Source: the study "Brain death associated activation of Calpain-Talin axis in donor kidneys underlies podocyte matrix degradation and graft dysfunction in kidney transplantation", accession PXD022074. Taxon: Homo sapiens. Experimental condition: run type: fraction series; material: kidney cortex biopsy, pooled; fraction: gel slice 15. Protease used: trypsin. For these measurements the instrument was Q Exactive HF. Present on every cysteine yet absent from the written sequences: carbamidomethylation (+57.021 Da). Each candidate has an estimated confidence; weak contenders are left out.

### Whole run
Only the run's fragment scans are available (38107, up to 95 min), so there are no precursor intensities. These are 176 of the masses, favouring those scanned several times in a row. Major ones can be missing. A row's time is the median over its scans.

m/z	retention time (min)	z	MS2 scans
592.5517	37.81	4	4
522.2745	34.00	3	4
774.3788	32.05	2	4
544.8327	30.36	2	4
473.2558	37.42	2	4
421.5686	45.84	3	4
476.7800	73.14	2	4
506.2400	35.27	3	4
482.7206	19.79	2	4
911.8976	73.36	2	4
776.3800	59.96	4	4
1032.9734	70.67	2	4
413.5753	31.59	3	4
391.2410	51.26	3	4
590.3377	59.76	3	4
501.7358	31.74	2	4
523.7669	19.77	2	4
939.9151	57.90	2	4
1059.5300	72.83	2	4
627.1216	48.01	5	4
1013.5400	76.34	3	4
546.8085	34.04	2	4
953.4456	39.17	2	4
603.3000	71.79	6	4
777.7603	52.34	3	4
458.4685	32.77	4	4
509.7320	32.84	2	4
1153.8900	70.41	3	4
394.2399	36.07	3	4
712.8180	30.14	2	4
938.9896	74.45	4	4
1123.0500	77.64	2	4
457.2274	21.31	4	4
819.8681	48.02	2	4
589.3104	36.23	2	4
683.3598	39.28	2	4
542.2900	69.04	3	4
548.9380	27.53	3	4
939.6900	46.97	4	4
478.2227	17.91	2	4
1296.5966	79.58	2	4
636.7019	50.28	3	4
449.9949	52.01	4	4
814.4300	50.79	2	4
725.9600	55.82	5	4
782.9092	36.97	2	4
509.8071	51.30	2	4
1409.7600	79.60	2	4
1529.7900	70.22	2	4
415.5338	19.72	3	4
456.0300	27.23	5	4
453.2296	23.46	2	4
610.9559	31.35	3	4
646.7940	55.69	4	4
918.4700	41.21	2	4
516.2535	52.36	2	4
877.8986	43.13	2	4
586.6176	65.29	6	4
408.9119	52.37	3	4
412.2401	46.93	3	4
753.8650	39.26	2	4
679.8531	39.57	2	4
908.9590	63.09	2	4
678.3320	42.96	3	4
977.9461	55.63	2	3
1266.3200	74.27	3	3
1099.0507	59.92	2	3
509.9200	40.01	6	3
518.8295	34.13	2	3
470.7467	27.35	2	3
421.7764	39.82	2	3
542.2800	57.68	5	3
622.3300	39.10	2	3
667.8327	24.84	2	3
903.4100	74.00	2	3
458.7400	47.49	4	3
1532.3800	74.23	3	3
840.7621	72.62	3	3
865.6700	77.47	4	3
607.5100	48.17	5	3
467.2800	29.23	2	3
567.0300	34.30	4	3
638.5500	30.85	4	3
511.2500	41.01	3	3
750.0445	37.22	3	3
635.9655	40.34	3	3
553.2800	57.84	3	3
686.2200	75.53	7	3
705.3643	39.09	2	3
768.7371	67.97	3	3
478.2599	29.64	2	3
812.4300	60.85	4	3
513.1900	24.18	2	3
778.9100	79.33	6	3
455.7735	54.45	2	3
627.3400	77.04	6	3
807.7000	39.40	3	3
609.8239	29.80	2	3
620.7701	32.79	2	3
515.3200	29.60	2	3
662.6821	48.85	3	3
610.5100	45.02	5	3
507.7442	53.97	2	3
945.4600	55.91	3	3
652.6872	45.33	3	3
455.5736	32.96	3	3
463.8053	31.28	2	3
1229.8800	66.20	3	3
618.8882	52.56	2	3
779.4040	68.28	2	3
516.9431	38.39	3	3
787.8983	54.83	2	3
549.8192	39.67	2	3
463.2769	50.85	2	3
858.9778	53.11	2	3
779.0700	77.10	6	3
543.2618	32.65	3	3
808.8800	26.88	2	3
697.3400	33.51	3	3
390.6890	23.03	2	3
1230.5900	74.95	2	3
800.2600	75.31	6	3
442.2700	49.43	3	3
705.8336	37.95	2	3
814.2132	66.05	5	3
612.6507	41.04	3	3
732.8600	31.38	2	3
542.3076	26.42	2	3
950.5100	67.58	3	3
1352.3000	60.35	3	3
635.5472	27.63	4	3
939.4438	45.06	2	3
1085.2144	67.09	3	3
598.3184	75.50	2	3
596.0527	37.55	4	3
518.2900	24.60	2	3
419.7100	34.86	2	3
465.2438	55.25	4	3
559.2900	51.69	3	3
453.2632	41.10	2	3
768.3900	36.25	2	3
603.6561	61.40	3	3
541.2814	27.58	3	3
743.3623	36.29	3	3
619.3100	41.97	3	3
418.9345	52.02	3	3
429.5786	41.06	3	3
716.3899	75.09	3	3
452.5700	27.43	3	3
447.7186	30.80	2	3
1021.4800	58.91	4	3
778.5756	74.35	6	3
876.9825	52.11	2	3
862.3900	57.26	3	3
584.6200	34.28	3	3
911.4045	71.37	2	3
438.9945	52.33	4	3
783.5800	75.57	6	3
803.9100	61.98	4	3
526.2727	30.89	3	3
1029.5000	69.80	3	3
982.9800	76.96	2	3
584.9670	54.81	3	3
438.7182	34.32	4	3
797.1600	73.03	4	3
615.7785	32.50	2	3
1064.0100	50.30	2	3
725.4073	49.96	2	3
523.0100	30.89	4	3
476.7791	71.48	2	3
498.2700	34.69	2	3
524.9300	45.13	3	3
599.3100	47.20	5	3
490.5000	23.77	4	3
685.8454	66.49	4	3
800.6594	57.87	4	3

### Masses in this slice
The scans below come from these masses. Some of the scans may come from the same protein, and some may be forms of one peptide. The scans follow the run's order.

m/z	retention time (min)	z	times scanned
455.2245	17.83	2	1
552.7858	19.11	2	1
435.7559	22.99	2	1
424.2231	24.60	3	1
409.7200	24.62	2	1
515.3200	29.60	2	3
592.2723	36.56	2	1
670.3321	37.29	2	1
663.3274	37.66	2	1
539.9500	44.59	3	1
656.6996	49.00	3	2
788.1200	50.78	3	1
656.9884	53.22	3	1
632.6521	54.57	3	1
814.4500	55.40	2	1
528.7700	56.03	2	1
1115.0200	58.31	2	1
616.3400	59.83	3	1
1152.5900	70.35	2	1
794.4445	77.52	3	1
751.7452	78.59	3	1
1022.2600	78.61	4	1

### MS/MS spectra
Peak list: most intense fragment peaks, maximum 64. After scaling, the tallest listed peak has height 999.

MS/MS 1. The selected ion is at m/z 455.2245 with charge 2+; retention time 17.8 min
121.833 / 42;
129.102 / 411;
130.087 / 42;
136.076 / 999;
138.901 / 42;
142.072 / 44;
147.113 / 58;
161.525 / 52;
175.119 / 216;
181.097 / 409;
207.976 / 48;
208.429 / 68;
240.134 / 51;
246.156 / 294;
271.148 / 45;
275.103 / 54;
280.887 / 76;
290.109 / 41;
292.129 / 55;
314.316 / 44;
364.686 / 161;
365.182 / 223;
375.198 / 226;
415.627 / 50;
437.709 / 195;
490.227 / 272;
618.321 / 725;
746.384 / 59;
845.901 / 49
Interpreted peaks: Y immonium (136.076), y5+ (618.321), y2+ (246.156), y4+ (490.227), y3+ (375.198), y6-NH3++ (365.182), y1+ (175.119), y6-H2O++ (364.686), y6+ (746.384), b2+ (292.129), b2-NH3+ (275.103)
Top hit: YQKDEAR - 99%
From: S-methylmethionine--homocysteine S-methyltransferase BHMT2 (BHMT2, Q9H2M3)

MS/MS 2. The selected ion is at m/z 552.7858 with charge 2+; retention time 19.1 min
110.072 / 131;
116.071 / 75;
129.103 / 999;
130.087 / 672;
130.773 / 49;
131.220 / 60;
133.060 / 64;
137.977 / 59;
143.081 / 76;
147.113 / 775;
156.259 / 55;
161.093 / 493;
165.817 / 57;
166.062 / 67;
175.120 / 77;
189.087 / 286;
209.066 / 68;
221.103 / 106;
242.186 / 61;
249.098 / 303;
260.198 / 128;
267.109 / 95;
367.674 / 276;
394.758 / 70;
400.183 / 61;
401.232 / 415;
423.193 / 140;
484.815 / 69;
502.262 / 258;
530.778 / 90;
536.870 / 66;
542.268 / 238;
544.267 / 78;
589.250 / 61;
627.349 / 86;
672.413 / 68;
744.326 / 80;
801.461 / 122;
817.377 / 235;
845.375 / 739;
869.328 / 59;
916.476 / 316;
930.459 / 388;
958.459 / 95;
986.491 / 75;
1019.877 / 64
Interpreted peaks: y1-H2O+ (129.103), y1+ (147.113), b7+ (845.375), y1-NH3+ (130.087), a2+ (161.093), y6++ (401.232), a8+ (930.459), y7+ (916.476), b2+ (189.087), y8++ (502.262), int(ERQQ) (542.268), a7+ (817.377), b7++ (423.193), y2+ (260.198), y6+ (801.461), b8+ (958.459), parent-NH3++ (544.267), y8-NH3+ (986.491), y5+ (672.413), y2-H2O+ (242.186), b5+ (589.250)
Top hit: TSDERQQIK - 99%
From: Annexin A13 (ANXA13, P27216)

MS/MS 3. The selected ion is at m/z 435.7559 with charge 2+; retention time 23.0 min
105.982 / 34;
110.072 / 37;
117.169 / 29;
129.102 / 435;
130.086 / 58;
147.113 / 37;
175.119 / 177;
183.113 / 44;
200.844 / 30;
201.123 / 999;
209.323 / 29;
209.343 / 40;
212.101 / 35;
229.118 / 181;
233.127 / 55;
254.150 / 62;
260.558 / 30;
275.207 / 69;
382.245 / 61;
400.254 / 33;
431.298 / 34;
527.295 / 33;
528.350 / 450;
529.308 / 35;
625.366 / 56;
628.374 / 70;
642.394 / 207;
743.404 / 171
Interpreted peaks: a2+ (201.123), y5+ (528.350), y1-H2O+ (129.102), y6+ (642.394), b2+ (229.118), y2+ (275.207), int(PGV) (254.150), int(PGVK) (382.245), y1-NH3+ (130.086), y6-NH3+ (625.366), y1+ (147.113), int(NP) (212.101), y4+ (431.298)
Top hit: DLNPGVKK - 99%
From: LIM and cysteine-rich domains protein 1 (LMCD1, Q9NZU5)

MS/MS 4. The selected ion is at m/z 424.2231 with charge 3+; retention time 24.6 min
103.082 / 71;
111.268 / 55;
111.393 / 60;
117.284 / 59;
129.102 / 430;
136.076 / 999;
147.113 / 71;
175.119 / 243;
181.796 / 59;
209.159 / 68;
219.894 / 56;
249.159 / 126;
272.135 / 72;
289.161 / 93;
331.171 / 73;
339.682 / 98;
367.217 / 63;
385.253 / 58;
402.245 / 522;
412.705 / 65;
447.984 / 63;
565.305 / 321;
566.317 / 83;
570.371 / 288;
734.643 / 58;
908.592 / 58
Interpreted peaks: Y immonium (136.076), y3+ (402.245), b2++ (129.102), y4+ (565.305), y1+ (175.119), y2+ (289.161), y2-NH3+ (272.135)
Top hit: KKGDNYYLNR - 99%
From: Phenylalanine--tRNA ligase, mitochondrial (FARS2, O95363)

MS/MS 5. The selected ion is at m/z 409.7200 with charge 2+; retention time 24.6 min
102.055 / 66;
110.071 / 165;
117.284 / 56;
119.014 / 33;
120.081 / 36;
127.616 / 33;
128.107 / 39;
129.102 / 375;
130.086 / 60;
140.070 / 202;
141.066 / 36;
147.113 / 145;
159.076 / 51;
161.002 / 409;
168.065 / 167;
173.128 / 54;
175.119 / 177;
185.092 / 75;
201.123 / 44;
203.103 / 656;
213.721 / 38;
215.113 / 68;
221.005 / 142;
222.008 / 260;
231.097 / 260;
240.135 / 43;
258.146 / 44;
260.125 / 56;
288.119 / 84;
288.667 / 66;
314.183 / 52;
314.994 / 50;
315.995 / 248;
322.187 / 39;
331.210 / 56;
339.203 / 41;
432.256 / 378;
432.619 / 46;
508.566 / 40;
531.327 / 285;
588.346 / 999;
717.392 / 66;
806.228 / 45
Interpreted peaks: y6+ (588.346), a2+ (203.103), y1-H2O+ (129.102), y5+ (531.327), b2+ (231.097), y1+ (147.113), b3+ (288.119), E immonium (102.055), y7+ (717.392), y1-NH3+ (130.086), a3+ (260.125), int(QGK) (314.183)
Top hit: TEGAQGKK - 90%
From: Ribosome-binding protein 1 (RRBP1, Q9P2E9)

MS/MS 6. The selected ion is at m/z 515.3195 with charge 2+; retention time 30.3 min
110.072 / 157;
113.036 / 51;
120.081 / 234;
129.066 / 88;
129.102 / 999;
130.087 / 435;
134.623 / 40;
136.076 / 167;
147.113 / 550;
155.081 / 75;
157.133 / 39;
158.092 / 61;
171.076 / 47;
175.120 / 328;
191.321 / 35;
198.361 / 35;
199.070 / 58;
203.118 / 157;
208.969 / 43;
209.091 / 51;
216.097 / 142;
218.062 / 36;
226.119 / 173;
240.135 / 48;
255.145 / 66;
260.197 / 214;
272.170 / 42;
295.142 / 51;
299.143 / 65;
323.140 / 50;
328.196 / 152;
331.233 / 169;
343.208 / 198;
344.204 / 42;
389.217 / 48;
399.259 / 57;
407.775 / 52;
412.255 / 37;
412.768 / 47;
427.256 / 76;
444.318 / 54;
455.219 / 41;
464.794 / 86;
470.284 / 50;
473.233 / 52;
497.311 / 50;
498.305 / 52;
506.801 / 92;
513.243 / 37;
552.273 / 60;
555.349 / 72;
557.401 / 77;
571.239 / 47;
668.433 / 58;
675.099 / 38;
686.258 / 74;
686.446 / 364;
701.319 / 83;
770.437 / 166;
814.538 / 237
Interpreted peaks: y1-H2O+ (129.102), y1+ (147.113), y1-NH3+ (130.087), y6+ (686.446), y7+ (814.538), y2+ (260.197), y3+ (331.233), b7+ (770.437), b2+ (216.097), parent-NH3++ (506.801), y8++ (464.794), y5+ (557.401), int(EIIA) (427.256), y6-H2O+ (668.433), b2-NH3+ (199.070), y7-NH3++ (399.259), y4+ (444.318), b4+ (473.233), y7++ (407.775), b4-H2O+ (455.219)
Top hit: TNKEIIAIK - 99%
From: Annexin A13 (ANXA13, P27216)

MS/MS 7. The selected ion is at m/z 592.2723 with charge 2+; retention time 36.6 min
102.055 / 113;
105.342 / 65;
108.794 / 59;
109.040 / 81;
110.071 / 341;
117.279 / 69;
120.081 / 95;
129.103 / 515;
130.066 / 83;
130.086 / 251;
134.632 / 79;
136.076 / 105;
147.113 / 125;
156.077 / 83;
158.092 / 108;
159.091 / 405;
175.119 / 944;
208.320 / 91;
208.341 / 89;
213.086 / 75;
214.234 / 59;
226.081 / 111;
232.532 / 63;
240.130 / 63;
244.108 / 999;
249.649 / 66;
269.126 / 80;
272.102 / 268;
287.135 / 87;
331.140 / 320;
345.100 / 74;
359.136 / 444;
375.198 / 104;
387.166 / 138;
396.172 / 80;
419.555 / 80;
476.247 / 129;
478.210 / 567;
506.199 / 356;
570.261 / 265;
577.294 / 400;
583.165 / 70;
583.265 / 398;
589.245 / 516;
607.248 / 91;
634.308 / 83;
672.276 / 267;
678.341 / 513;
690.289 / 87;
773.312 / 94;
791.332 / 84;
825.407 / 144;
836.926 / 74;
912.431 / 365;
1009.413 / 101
Interpreted peaks: -
Top hit: none found

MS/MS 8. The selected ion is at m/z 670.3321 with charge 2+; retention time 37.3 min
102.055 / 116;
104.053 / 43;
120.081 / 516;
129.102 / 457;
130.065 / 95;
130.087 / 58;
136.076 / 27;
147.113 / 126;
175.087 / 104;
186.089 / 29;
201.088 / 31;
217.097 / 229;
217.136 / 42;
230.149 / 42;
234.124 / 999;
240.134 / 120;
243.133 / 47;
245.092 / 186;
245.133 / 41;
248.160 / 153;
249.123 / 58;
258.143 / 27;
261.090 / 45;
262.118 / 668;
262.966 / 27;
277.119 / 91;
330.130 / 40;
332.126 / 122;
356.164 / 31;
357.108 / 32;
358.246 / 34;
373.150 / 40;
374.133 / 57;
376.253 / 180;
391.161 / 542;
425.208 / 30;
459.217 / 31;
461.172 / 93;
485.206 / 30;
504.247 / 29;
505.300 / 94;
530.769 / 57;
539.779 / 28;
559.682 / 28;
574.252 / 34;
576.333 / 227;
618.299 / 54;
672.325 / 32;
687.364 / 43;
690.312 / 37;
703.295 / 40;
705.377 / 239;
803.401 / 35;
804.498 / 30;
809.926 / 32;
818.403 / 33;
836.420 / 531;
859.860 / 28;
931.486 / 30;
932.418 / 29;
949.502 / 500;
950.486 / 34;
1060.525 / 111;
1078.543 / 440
Interpreted peaks: a2+ (234.124), b2+ (262.118), b3+ (391.161), y7+ (836.420), F immonium (120.081), y8+ (949.502), y1-H2O+ (129.102), y9+ (1078.543), y6+ (705.377), y5+ (576.333), b2-NH3+ (245.092), y3+ (376.253), y2+ (248.160), y1+ (147.113), int(MEA) (332.126), int(EK-H2O) (240.134), E immonium (102.055), y9-H2O+ (1060.525), y4+ (505.300), int(MEAE) (461.172), int(FE) (277.119), y1-NH3+ (130.087), int(FE-CO) (249.123), b3-NH3+ (374.133), y9-H2O++ (530.769), int(EL) (243.133), int(ME) (261.090), y6-H2O+ (687.364), M immonium (104.053), int(LM-CO) (217.136), y2-H2O+ (230.149), int(LM) (245.133), int(EAE) (330.130), b3-H2O+ (373.150), y3-H2O+ (358.246), y7-H2O+ (818.403), int(EA) (201.088), y8-H2O+ (931.486), b4+ (504.247), y9++ (539.779), int(EK) (258.143)
Top hit: NFELMEAEKTK - 99%
From: Erlin-1 (ERLIN1, O75477)

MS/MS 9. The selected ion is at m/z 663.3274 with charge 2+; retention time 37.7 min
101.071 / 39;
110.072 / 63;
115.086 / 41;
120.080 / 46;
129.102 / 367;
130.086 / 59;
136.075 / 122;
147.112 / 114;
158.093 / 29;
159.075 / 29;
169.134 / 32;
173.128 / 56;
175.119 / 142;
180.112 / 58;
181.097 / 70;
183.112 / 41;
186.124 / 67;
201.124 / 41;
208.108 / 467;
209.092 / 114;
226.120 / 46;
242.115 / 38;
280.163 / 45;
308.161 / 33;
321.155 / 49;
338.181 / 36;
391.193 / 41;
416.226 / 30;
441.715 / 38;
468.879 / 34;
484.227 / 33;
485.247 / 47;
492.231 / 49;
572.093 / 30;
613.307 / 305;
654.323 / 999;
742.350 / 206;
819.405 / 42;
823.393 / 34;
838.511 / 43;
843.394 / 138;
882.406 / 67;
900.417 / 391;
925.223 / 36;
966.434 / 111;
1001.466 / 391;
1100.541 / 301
Interpreted peaks: parent-H2O++ (654.323), b2-H2O+ (208.108), y8+ (900.417), y9+ (1001.466), y5+ (613.307), y10+ (1100.541), y6+ (742.350), y1+ (175.119), y7+ (843.394), Y immonium (136.075), b2-NH3+ (209.092), y8-H2O+ (882.406), int(VT-CO) (173.128), y2-NH3+ (321.155), y9-H2O++ (492.231), y3+ (485.247), b2+ (226.120), F immonium (120.080), int(VT-H2O) (183.112), int(VT) (201.124), a1+ (101.071), y8-H2O++ (441.715), y2+ (338.181), b9-H2O+ (823.393), b3-NH3+ (308.161), int(TG) (159.075), y1-NH3+ (158.093)
Top hit: QPVTGTEGAFYR - 99%
From: LIM and cysteine-rich domains protein 1 (LMCD1, Q9NZU5)

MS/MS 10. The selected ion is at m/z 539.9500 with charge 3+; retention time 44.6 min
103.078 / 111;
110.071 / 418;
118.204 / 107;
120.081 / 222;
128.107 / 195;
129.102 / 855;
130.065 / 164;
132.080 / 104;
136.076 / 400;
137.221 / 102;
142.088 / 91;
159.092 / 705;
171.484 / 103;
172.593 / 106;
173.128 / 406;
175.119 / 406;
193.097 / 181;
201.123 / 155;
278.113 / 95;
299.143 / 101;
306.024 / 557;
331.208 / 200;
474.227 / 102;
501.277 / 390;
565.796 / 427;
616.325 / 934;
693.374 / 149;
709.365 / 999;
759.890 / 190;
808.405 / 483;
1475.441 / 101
Interpreted peaks: y13++ (709.365), y12++ (616.325), W immonium (159.092), y11++ (565.796), a2+ (173.128), y1+ (175.119), y10++ (501.277), y3+ (331.208), y14++ (759.890), b2+ (201.123)
Top hit: VTWTEAAGSIRDGVR - 99%
From: Quinone oxidoreductase-like protein 1 (CRYZL1, O95825)

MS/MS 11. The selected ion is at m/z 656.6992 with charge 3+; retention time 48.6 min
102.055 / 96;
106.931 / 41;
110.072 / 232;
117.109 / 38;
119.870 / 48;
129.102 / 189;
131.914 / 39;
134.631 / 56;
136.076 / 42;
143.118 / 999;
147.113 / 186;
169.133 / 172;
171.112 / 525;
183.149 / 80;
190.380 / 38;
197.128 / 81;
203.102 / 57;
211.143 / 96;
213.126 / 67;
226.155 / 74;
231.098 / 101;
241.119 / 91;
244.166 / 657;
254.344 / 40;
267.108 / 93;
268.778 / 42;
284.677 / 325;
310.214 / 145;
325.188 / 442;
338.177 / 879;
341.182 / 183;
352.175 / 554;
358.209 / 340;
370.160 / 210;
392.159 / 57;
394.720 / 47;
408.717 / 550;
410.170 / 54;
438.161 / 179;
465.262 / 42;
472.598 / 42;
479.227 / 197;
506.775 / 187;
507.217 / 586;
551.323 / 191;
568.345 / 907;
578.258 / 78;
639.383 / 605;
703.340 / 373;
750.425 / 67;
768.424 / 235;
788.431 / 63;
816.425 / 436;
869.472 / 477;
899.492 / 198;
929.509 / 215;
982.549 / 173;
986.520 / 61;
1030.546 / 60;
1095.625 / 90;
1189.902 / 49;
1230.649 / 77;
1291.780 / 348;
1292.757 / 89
Interpreted peaks: a2+ (143.118), y5+ (568.345), y2+ (244.166), y6+ (639.383), b2+ (171.112), y8+ (869.472), int(PLN) (325.188), int(PEEHPI) (703.340), y3+ (358.209), y5++ (284.677), y7+ (768.424), H immonium (110.072), y16++ (899.492), y5-NH3+ (551.323), y1-H2O+ (129.102), y1+ (147.113), y3-NH3+ (341.182), y9+ (982.549), int(TE) (231.098), int(PI) (211.143), E immonium (102.055), int(EH) (267.108), int(PI-CO) (183.149), y2-H2O+ (226.155), int(TE-CO) (203.102)
Top hit: VAPEEHPILLTEAPLNPK - 99%
From: POTE ankyrin domain family member E (POTEE, Q6S8J3) (or a close relative)

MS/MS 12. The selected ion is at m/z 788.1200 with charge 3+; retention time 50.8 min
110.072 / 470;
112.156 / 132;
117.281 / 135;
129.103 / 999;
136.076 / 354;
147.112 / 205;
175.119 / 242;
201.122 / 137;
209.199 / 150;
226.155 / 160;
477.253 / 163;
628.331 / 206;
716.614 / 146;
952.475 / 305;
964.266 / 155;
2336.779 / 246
Interpreted peaks: -
Top hit: unknown

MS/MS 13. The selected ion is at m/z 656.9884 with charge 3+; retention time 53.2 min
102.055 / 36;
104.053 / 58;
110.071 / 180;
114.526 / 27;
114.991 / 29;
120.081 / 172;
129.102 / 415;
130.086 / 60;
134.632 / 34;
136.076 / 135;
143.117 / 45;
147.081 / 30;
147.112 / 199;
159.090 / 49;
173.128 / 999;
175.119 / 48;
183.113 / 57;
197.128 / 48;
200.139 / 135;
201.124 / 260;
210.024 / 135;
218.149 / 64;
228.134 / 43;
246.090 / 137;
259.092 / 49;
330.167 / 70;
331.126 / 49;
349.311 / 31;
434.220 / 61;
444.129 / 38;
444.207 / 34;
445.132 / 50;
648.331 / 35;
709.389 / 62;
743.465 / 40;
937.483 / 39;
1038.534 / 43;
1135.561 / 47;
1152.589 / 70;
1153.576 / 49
Interpreted peaks: a2+ (173.128), y1-H2O+ (129.102), b2+ (201.124), y1+ (147.112), F immonium (120.081), int(MN) (246.090), y2-H2O+ (200.139), y10+ (1152.589), b3+ (330.167), y2+ (218.149), y6+ (709.389), y4+ (434.220), y1-NH3+ (130.086), M immonium (104.053), b2-H2O+ (183.113), int(NTD) (331.126), int(EE) (259.092), y10-NH3+ (1135.561), int(NI) (228.134), y9+ (1038.534), y8+ (937.483), E immonium (102.055), int(INTD) (444.207)
Top hit: SLEEMNINTDIFKSEAK - 99%
From: Isoform 4 of Inhibitor of nuclear factor kappa-B kinase-interacting protein (IKBIP, Q70UQ0-4)

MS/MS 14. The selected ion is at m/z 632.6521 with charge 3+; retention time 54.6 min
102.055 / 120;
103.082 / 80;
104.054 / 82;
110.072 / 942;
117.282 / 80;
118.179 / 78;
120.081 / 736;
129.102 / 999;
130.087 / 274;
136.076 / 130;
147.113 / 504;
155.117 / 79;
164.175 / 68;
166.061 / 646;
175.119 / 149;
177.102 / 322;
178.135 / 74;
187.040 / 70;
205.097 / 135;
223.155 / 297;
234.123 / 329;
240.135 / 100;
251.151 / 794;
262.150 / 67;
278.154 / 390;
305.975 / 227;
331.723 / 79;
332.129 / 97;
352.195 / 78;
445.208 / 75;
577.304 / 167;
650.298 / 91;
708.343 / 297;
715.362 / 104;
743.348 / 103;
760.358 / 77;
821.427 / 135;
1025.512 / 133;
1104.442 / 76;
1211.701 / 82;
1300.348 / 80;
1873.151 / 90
Interpreted peaks: y1-H2O+ (129.102), H immonium (110.072), b2+ (251.151), F immonium (120.081), y1+ (147.113), y2+ (278.154), int(GF-CO) (177.102), a2+ (223.155), y6+ (708.343), y1-NH3+ (130.087), y5+ (577.304), int(GF) (205.097), y7+ (821.427), y9+ (1025.512), E immonium (102.055), y12++ (715.362), b6+ (743.348), int(MAE) (332.129), M immonium (104.054), b3+ (352.195), b13++ (760.358)
Top hit: IHTDFEKGFIMAEVMK - 99%
From: Obg-like ATPase 1 (OLA1, Q9NTK5)

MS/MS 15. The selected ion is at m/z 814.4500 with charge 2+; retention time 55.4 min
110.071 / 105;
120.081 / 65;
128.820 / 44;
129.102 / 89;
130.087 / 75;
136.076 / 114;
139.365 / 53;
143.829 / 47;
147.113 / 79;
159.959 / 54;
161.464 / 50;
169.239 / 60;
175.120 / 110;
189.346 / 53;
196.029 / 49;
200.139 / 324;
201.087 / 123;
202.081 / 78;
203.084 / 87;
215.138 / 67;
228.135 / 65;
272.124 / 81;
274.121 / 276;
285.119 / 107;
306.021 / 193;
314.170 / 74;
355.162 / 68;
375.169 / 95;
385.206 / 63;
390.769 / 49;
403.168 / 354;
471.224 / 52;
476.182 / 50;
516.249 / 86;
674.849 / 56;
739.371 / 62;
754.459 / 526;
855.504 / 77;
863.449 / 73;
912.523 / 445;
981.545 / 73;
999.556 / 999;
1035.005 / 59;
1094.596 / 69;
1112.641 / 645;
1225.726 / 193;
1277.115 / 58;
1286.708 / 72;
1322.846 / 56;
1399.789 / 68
Interpreted peaks: y10+ (999.556), y11+ (1112.641), y7+ (754.459), y9+ (912.523), b4+ (403.168), int(VQ-CO) (200.139), b3+ (274.121), y12+ (1225.726), int(AE) (201.087), y1+ (175.120), a4+ (375.169), b2+ (203.084), b5+ (516.249), int(AAE) (272.124), y8+ (855.504), int(AEI) (314.170), y10-H2O+ (981.545), int(VQ) (228.135), int(AAEI) (385.206)
Top hit: MAAEILSGTPAAVQLR - 99%
From: Podocin (NPHS2, Q9NP85)

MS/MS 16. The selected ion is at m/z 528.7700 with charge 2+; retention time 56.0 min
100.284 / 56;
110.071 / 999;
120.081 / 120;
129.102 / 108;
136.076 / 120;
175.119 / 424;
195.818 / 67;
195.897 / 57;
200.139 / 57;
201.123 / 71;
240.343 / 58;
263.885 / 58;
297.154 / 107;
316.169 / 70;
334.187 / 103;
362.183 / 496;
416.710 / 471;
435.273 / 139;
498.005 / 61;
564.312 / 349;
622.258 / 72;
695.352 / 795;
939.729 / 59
Interpreted peaks: H immonium (110.071), y5+ (695.352), b3+ (362.183), y6++ (416.710), y1+ (175.119), y4+ (564.312), y3+ (435.273), F immonium (120.081), a3+ (334.187), b5+ (622.258)
Top hit: [-17.0265]-QLHMEFLR - 99%
From: S-methylmethionine--homocysteine S-methyltransferase BHMT2 (BHMT2, Q9H2M3)

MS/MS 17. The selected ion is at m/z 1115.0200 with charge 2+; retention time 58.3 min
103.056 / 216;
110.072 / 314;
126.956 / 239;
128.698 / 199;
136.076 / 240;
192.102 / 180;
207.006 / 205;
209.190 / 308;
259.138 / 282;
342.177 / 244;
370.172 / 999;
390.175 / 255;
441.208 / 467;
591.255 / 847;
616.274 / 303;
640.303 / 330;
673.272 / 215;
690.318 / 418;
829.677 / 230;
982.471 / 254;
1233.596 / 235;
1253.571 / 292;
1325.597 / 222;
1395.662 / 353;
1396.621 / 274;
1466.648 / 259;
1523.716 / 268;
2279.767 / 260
Interpreted peaks: -
Top hit: not identified

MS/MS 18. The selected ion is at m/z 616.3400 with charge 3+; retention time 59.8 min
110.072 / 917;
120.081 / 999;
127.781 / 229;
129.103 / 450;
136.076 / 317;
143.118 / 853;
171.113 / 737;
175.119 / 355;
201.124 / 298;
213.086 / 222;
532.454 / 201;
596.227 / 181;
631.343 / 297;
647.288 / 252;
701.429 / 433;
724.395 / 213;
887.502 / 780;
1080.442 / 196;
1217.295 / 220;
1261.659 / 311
Interpreted peaks: a2+ (143.118), y7+ (887.502), b2+ (171.113), y6+ (701.429), y1+ (175.119), y10+ (1261.659), int(VT) (201.124), y10++ (631.343), y12++ (724.395)
Top hit: VALDSVTCIWGIKVER via the M+1 peak - 90%
From: Podocin (NPHS2, Q9NP85)

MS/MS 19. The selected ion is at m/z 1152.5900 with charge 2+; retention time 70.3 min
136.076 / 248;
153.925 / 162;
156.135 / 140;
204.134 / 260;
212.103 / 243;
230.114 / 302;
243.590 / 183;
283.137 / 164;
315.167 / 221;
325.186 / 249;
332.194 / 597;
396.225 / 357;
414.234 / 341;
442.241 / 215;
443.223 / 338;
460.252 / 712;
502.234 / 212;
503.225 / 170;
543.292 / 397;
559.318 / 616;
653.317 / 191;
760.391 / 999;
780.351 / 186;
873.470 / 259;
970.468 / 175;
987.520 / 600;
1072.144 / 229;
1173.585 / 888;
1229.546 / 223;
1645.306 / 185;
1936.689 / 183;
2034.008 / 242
Interpreted peaks: y7+ (760.391), y10+ (1173.585), y4+ (460.252), y5+ (559.318), y9+ (987.520), y3+ (332.194), b6-H2O+ (543.292), b5-H2O+ (396.225), b5+ (414.234), y4-NH3+ (443.223), b3+ (230.114), y2+ (204.134), y8+ (873.470), b4-H2O+ (325.186), b3-H2O+ (212.103), y3-NH3+ (315.167), y4-H2O+ (442.241)
Top hit: GATLAFLNDEVWNLSNVQQGK - 99%
From: Quinone oxidoreductase-like protein 1 (CRYZL1, O95825)

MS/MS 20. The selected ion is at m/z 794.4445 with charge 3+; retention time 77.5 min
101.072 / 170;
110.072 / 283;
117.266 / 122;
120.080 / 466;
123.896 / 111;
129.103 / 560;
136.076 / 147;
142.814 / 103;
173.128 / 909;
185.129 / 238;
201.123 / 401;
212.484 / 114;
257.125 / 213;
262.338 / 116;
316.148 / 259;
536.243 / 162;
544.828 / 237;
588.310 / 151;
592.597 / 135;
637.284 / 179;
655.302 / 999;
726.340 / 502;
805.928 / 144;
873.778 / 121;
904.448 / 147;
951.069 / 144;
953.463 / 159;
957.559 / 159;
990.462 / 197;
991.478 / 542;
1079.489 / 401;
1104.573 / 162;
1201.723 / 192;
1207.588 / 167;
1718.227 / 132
Interpreted peaks: y6+ (655.302), y7+ (726.340), F immonium (120.080), H immonium (110.072), b9++ (544.828), y2+ (257.125), b10+ (1201.723), y6-H2O+ (637.284), Q immonium (101.072), int(PAETH) (536.243), b8-H2O+ (957.559), y9+ (953.463)
Top hit: KRLETFLSLLVQNLAPAETHT - 90%
From: Inositol polyphosphate 1-phosphatase (INPP1, P49441)

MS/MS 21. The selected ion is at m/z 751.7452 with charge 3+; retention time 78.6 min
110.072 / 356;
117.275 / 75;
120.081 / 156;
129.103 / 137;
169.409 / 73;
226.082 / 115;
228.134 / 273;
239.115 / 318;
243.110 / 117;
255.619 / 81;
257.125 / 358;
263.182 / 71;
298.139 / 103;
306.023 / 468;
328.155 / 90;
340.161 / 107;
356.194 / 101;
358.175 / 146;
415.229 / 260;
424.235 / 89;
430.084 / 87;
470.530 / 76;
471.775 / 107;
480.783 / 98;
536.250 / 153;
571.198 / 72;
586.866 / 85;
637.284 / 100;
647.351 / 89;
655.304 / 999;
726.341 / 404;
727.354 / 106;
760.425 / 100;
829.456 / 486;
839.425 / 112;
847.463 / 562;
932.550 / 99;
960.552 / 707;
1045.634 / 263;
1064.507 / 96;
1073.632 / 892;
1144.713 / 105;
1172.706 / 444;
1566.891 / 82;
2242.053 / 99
Against scan 20, this peptide measures about 128.10 Da lighter. The peaks in common include that scan's y2+, y6+ and y7+. Moved by the same mass, divided by the ion's charge: scan 20's b9++ to 480.783 (b8++ here), b10+ to 1073.632 (b9+ here).
Interpreted peaks: y6+ (655.304), b9+ (1073.632), b8+ (960.552), b7+ (847.463), b7-H2O+ (829.456), b10+ (1172.706), y7+ (726.341), y2+ (257.125), H immonium (110.072), y2-H2O+ (239.115), int(VQ) (228.134), a9+ (1045.634), b7-H2O++ (415.229), F immonium (120.081), y3+ (358.175), int(QN) (243.110), y8+ (839.425), b8-H2O++ (471.775), y3-H2O+ (340.161), a10+ (1144.713), int(PAE) (298.139), int(QNL) (356.194), y6-H2O+ (637.284), b6+ (760.425), a8+ (932.550), b8++ (480.783), y10-NH3+ (1064.507), y6++ (328.155), b5+ (647.351), b7++ (424.235), b10++ (586.866)
Top hit: RLETFLSLLVQNLAPAETHT - 99%
From: Inositol polyphosphate 1-phosphatase (INPP1, P49441)

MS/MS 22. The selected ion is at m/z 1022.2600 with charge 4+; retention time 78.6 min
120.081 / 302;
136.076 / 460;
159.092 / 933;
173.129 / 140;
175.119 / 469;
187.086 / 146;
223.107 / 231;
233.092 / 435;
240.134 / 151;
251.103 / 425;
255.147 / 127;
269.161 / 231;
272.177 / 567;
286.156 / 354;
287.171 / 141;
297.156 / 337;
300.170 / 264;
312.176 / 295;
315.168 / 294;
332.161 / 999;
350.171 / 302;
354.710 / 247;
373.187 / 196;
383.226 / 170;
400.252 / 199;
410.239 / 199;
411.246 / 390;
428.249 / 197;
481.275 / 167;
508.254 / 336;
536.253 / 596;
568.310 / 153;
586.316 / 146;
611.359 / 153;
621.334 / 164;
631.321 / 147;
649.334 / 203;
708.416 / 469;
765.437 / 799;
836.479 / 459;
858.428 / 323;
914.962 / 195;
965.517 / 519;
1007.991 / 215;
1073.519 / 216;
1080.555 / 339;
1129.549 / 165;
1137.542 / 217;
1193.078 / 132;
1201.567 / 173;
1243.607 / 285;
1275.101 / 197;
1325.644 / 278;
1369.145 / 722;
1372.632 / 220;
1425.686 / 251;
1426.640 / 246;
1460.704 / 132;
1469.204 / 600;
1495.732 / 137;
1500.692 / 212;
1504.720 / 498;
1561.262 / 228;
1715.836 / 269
Interpreted peaks: b3-H2O+ (332.161), W immonium (159.092), y7+ (765.437), b4+ (536.253), y1+ (175.119), y6+ (708.416), Y immonium (136.076), b2-H2O+ (233.092), b2+ (251.103), y3+ (411.246), a4+ (508.254), b3+ (350.171), F immonium (120.081), y2+ (312.176), int(GGSI) (315.168), y6++ (354.710), a2+ (223.107), int(SVW) (373.187), y7++ (383.226), y5+ (611.359), b26++ (1495.732)
Top hit: YSVWVGGSILASLSTFQQMWISKQEYDESGPSIVHR - 90%
From: POTE ankyrin domain family member E (POTEE, Q6S8J3) (or a close relative)

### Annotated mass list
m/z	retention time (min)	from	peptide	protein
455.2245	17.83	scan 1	YQKDEAR	BHMT2
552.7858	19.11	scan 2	TSDERQQIK	ANXA13
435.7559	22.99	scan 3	DLNPGVKK	LMCD1
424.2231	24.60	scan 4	KKGDNYYLNR	FARS2
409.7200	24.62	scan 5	TEGAQGKK	RRBP1
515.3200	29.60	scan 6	TNKEIIAIK	ANXA13
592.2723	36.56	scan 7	unknown	-
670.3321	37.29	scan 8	NFELMEAEKTK	ERLIN1
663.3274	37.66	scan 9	QPVTGTEGAFYR	LMCD1
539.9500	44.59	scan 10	VTWTEAAGSIRDGVR	CRYZL1
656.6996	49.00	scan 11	VAPEEHPILLTEAPLNPK	POTEE (or a close relative)
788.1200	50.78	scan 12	unknown	-
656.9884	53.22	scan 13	SLEEMNINTDIFKSEAK	IKBIP
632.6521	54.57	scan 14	IHTDFEKGFIMAEVMK	OLA1
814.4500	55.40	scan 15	MAAEILSGTPAAVQLR	NPHS2
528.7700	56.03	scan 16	[-17.0265]-QLHMEFLR	BHMT2
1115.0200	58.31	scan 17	unknown	-
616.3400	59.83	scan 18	VALDSVTCIWGIKVER via the M+1 peak	NPHS2
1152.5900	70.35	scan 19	GATLAFLNDEVWNLSNVQQGK	CRYZL1
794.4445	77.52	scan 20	KRLETFLSLLVQNLAPAETHT	INPP1
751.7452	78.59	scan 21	RLETFLSLLVQNLAPAETHT	INPP1
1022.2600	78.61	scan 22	YSVWVGGSILASLSTFQQMWISKQEYDESGPSIVHR	POTEE (or a close relative)

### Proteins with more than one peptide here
- Scans 1 and 16: 2 peptides of S-methylmethionine--homocysteine S-methyltransferase BHMT2 (BHMT2, Q9H2M3). These scans cover residues 58-65 and 121-127 of its 363 residues.
- Scans 2 and 6: 2 peptides of Annexin A13 (ANXA13, P27216). These scans cover residues 45-53 and 117-125 of its 316 residues.
- Scans 3 and 9: 2 peptides of LIM and cysteine-rich domains protein 1 (LMCD1, Q9NZU5). These scans cover residues 7-14 and 142-153 of its 365 residues.
- Scans 10 and 19: 2 peptides of Quinone oxidoreductase-like protein 1 (CRYZL1, O95825). These scans cover residues 117-131 and 279-299 of its 349 residues.
- Scans 11 and 22: 2 peptides of POTE ankyrin domain family member E (POTEE, Q6S8J3). These scans cover residues 796-813 and 1037-1072 of its 1075 residues. Each could also come from a close relative.
- Scans 15 and 18: 2 peptides of Podocin (NPHS2, Q9NP85). These scans cover residues 247-262 and 307-322 of its 383 residues.
- Scans 20 and 21: 2 peptides of Inositol polyphosphate 1-phosphatase (INPP1, P49441). These scans cover residues 379-399 of its 399 residues.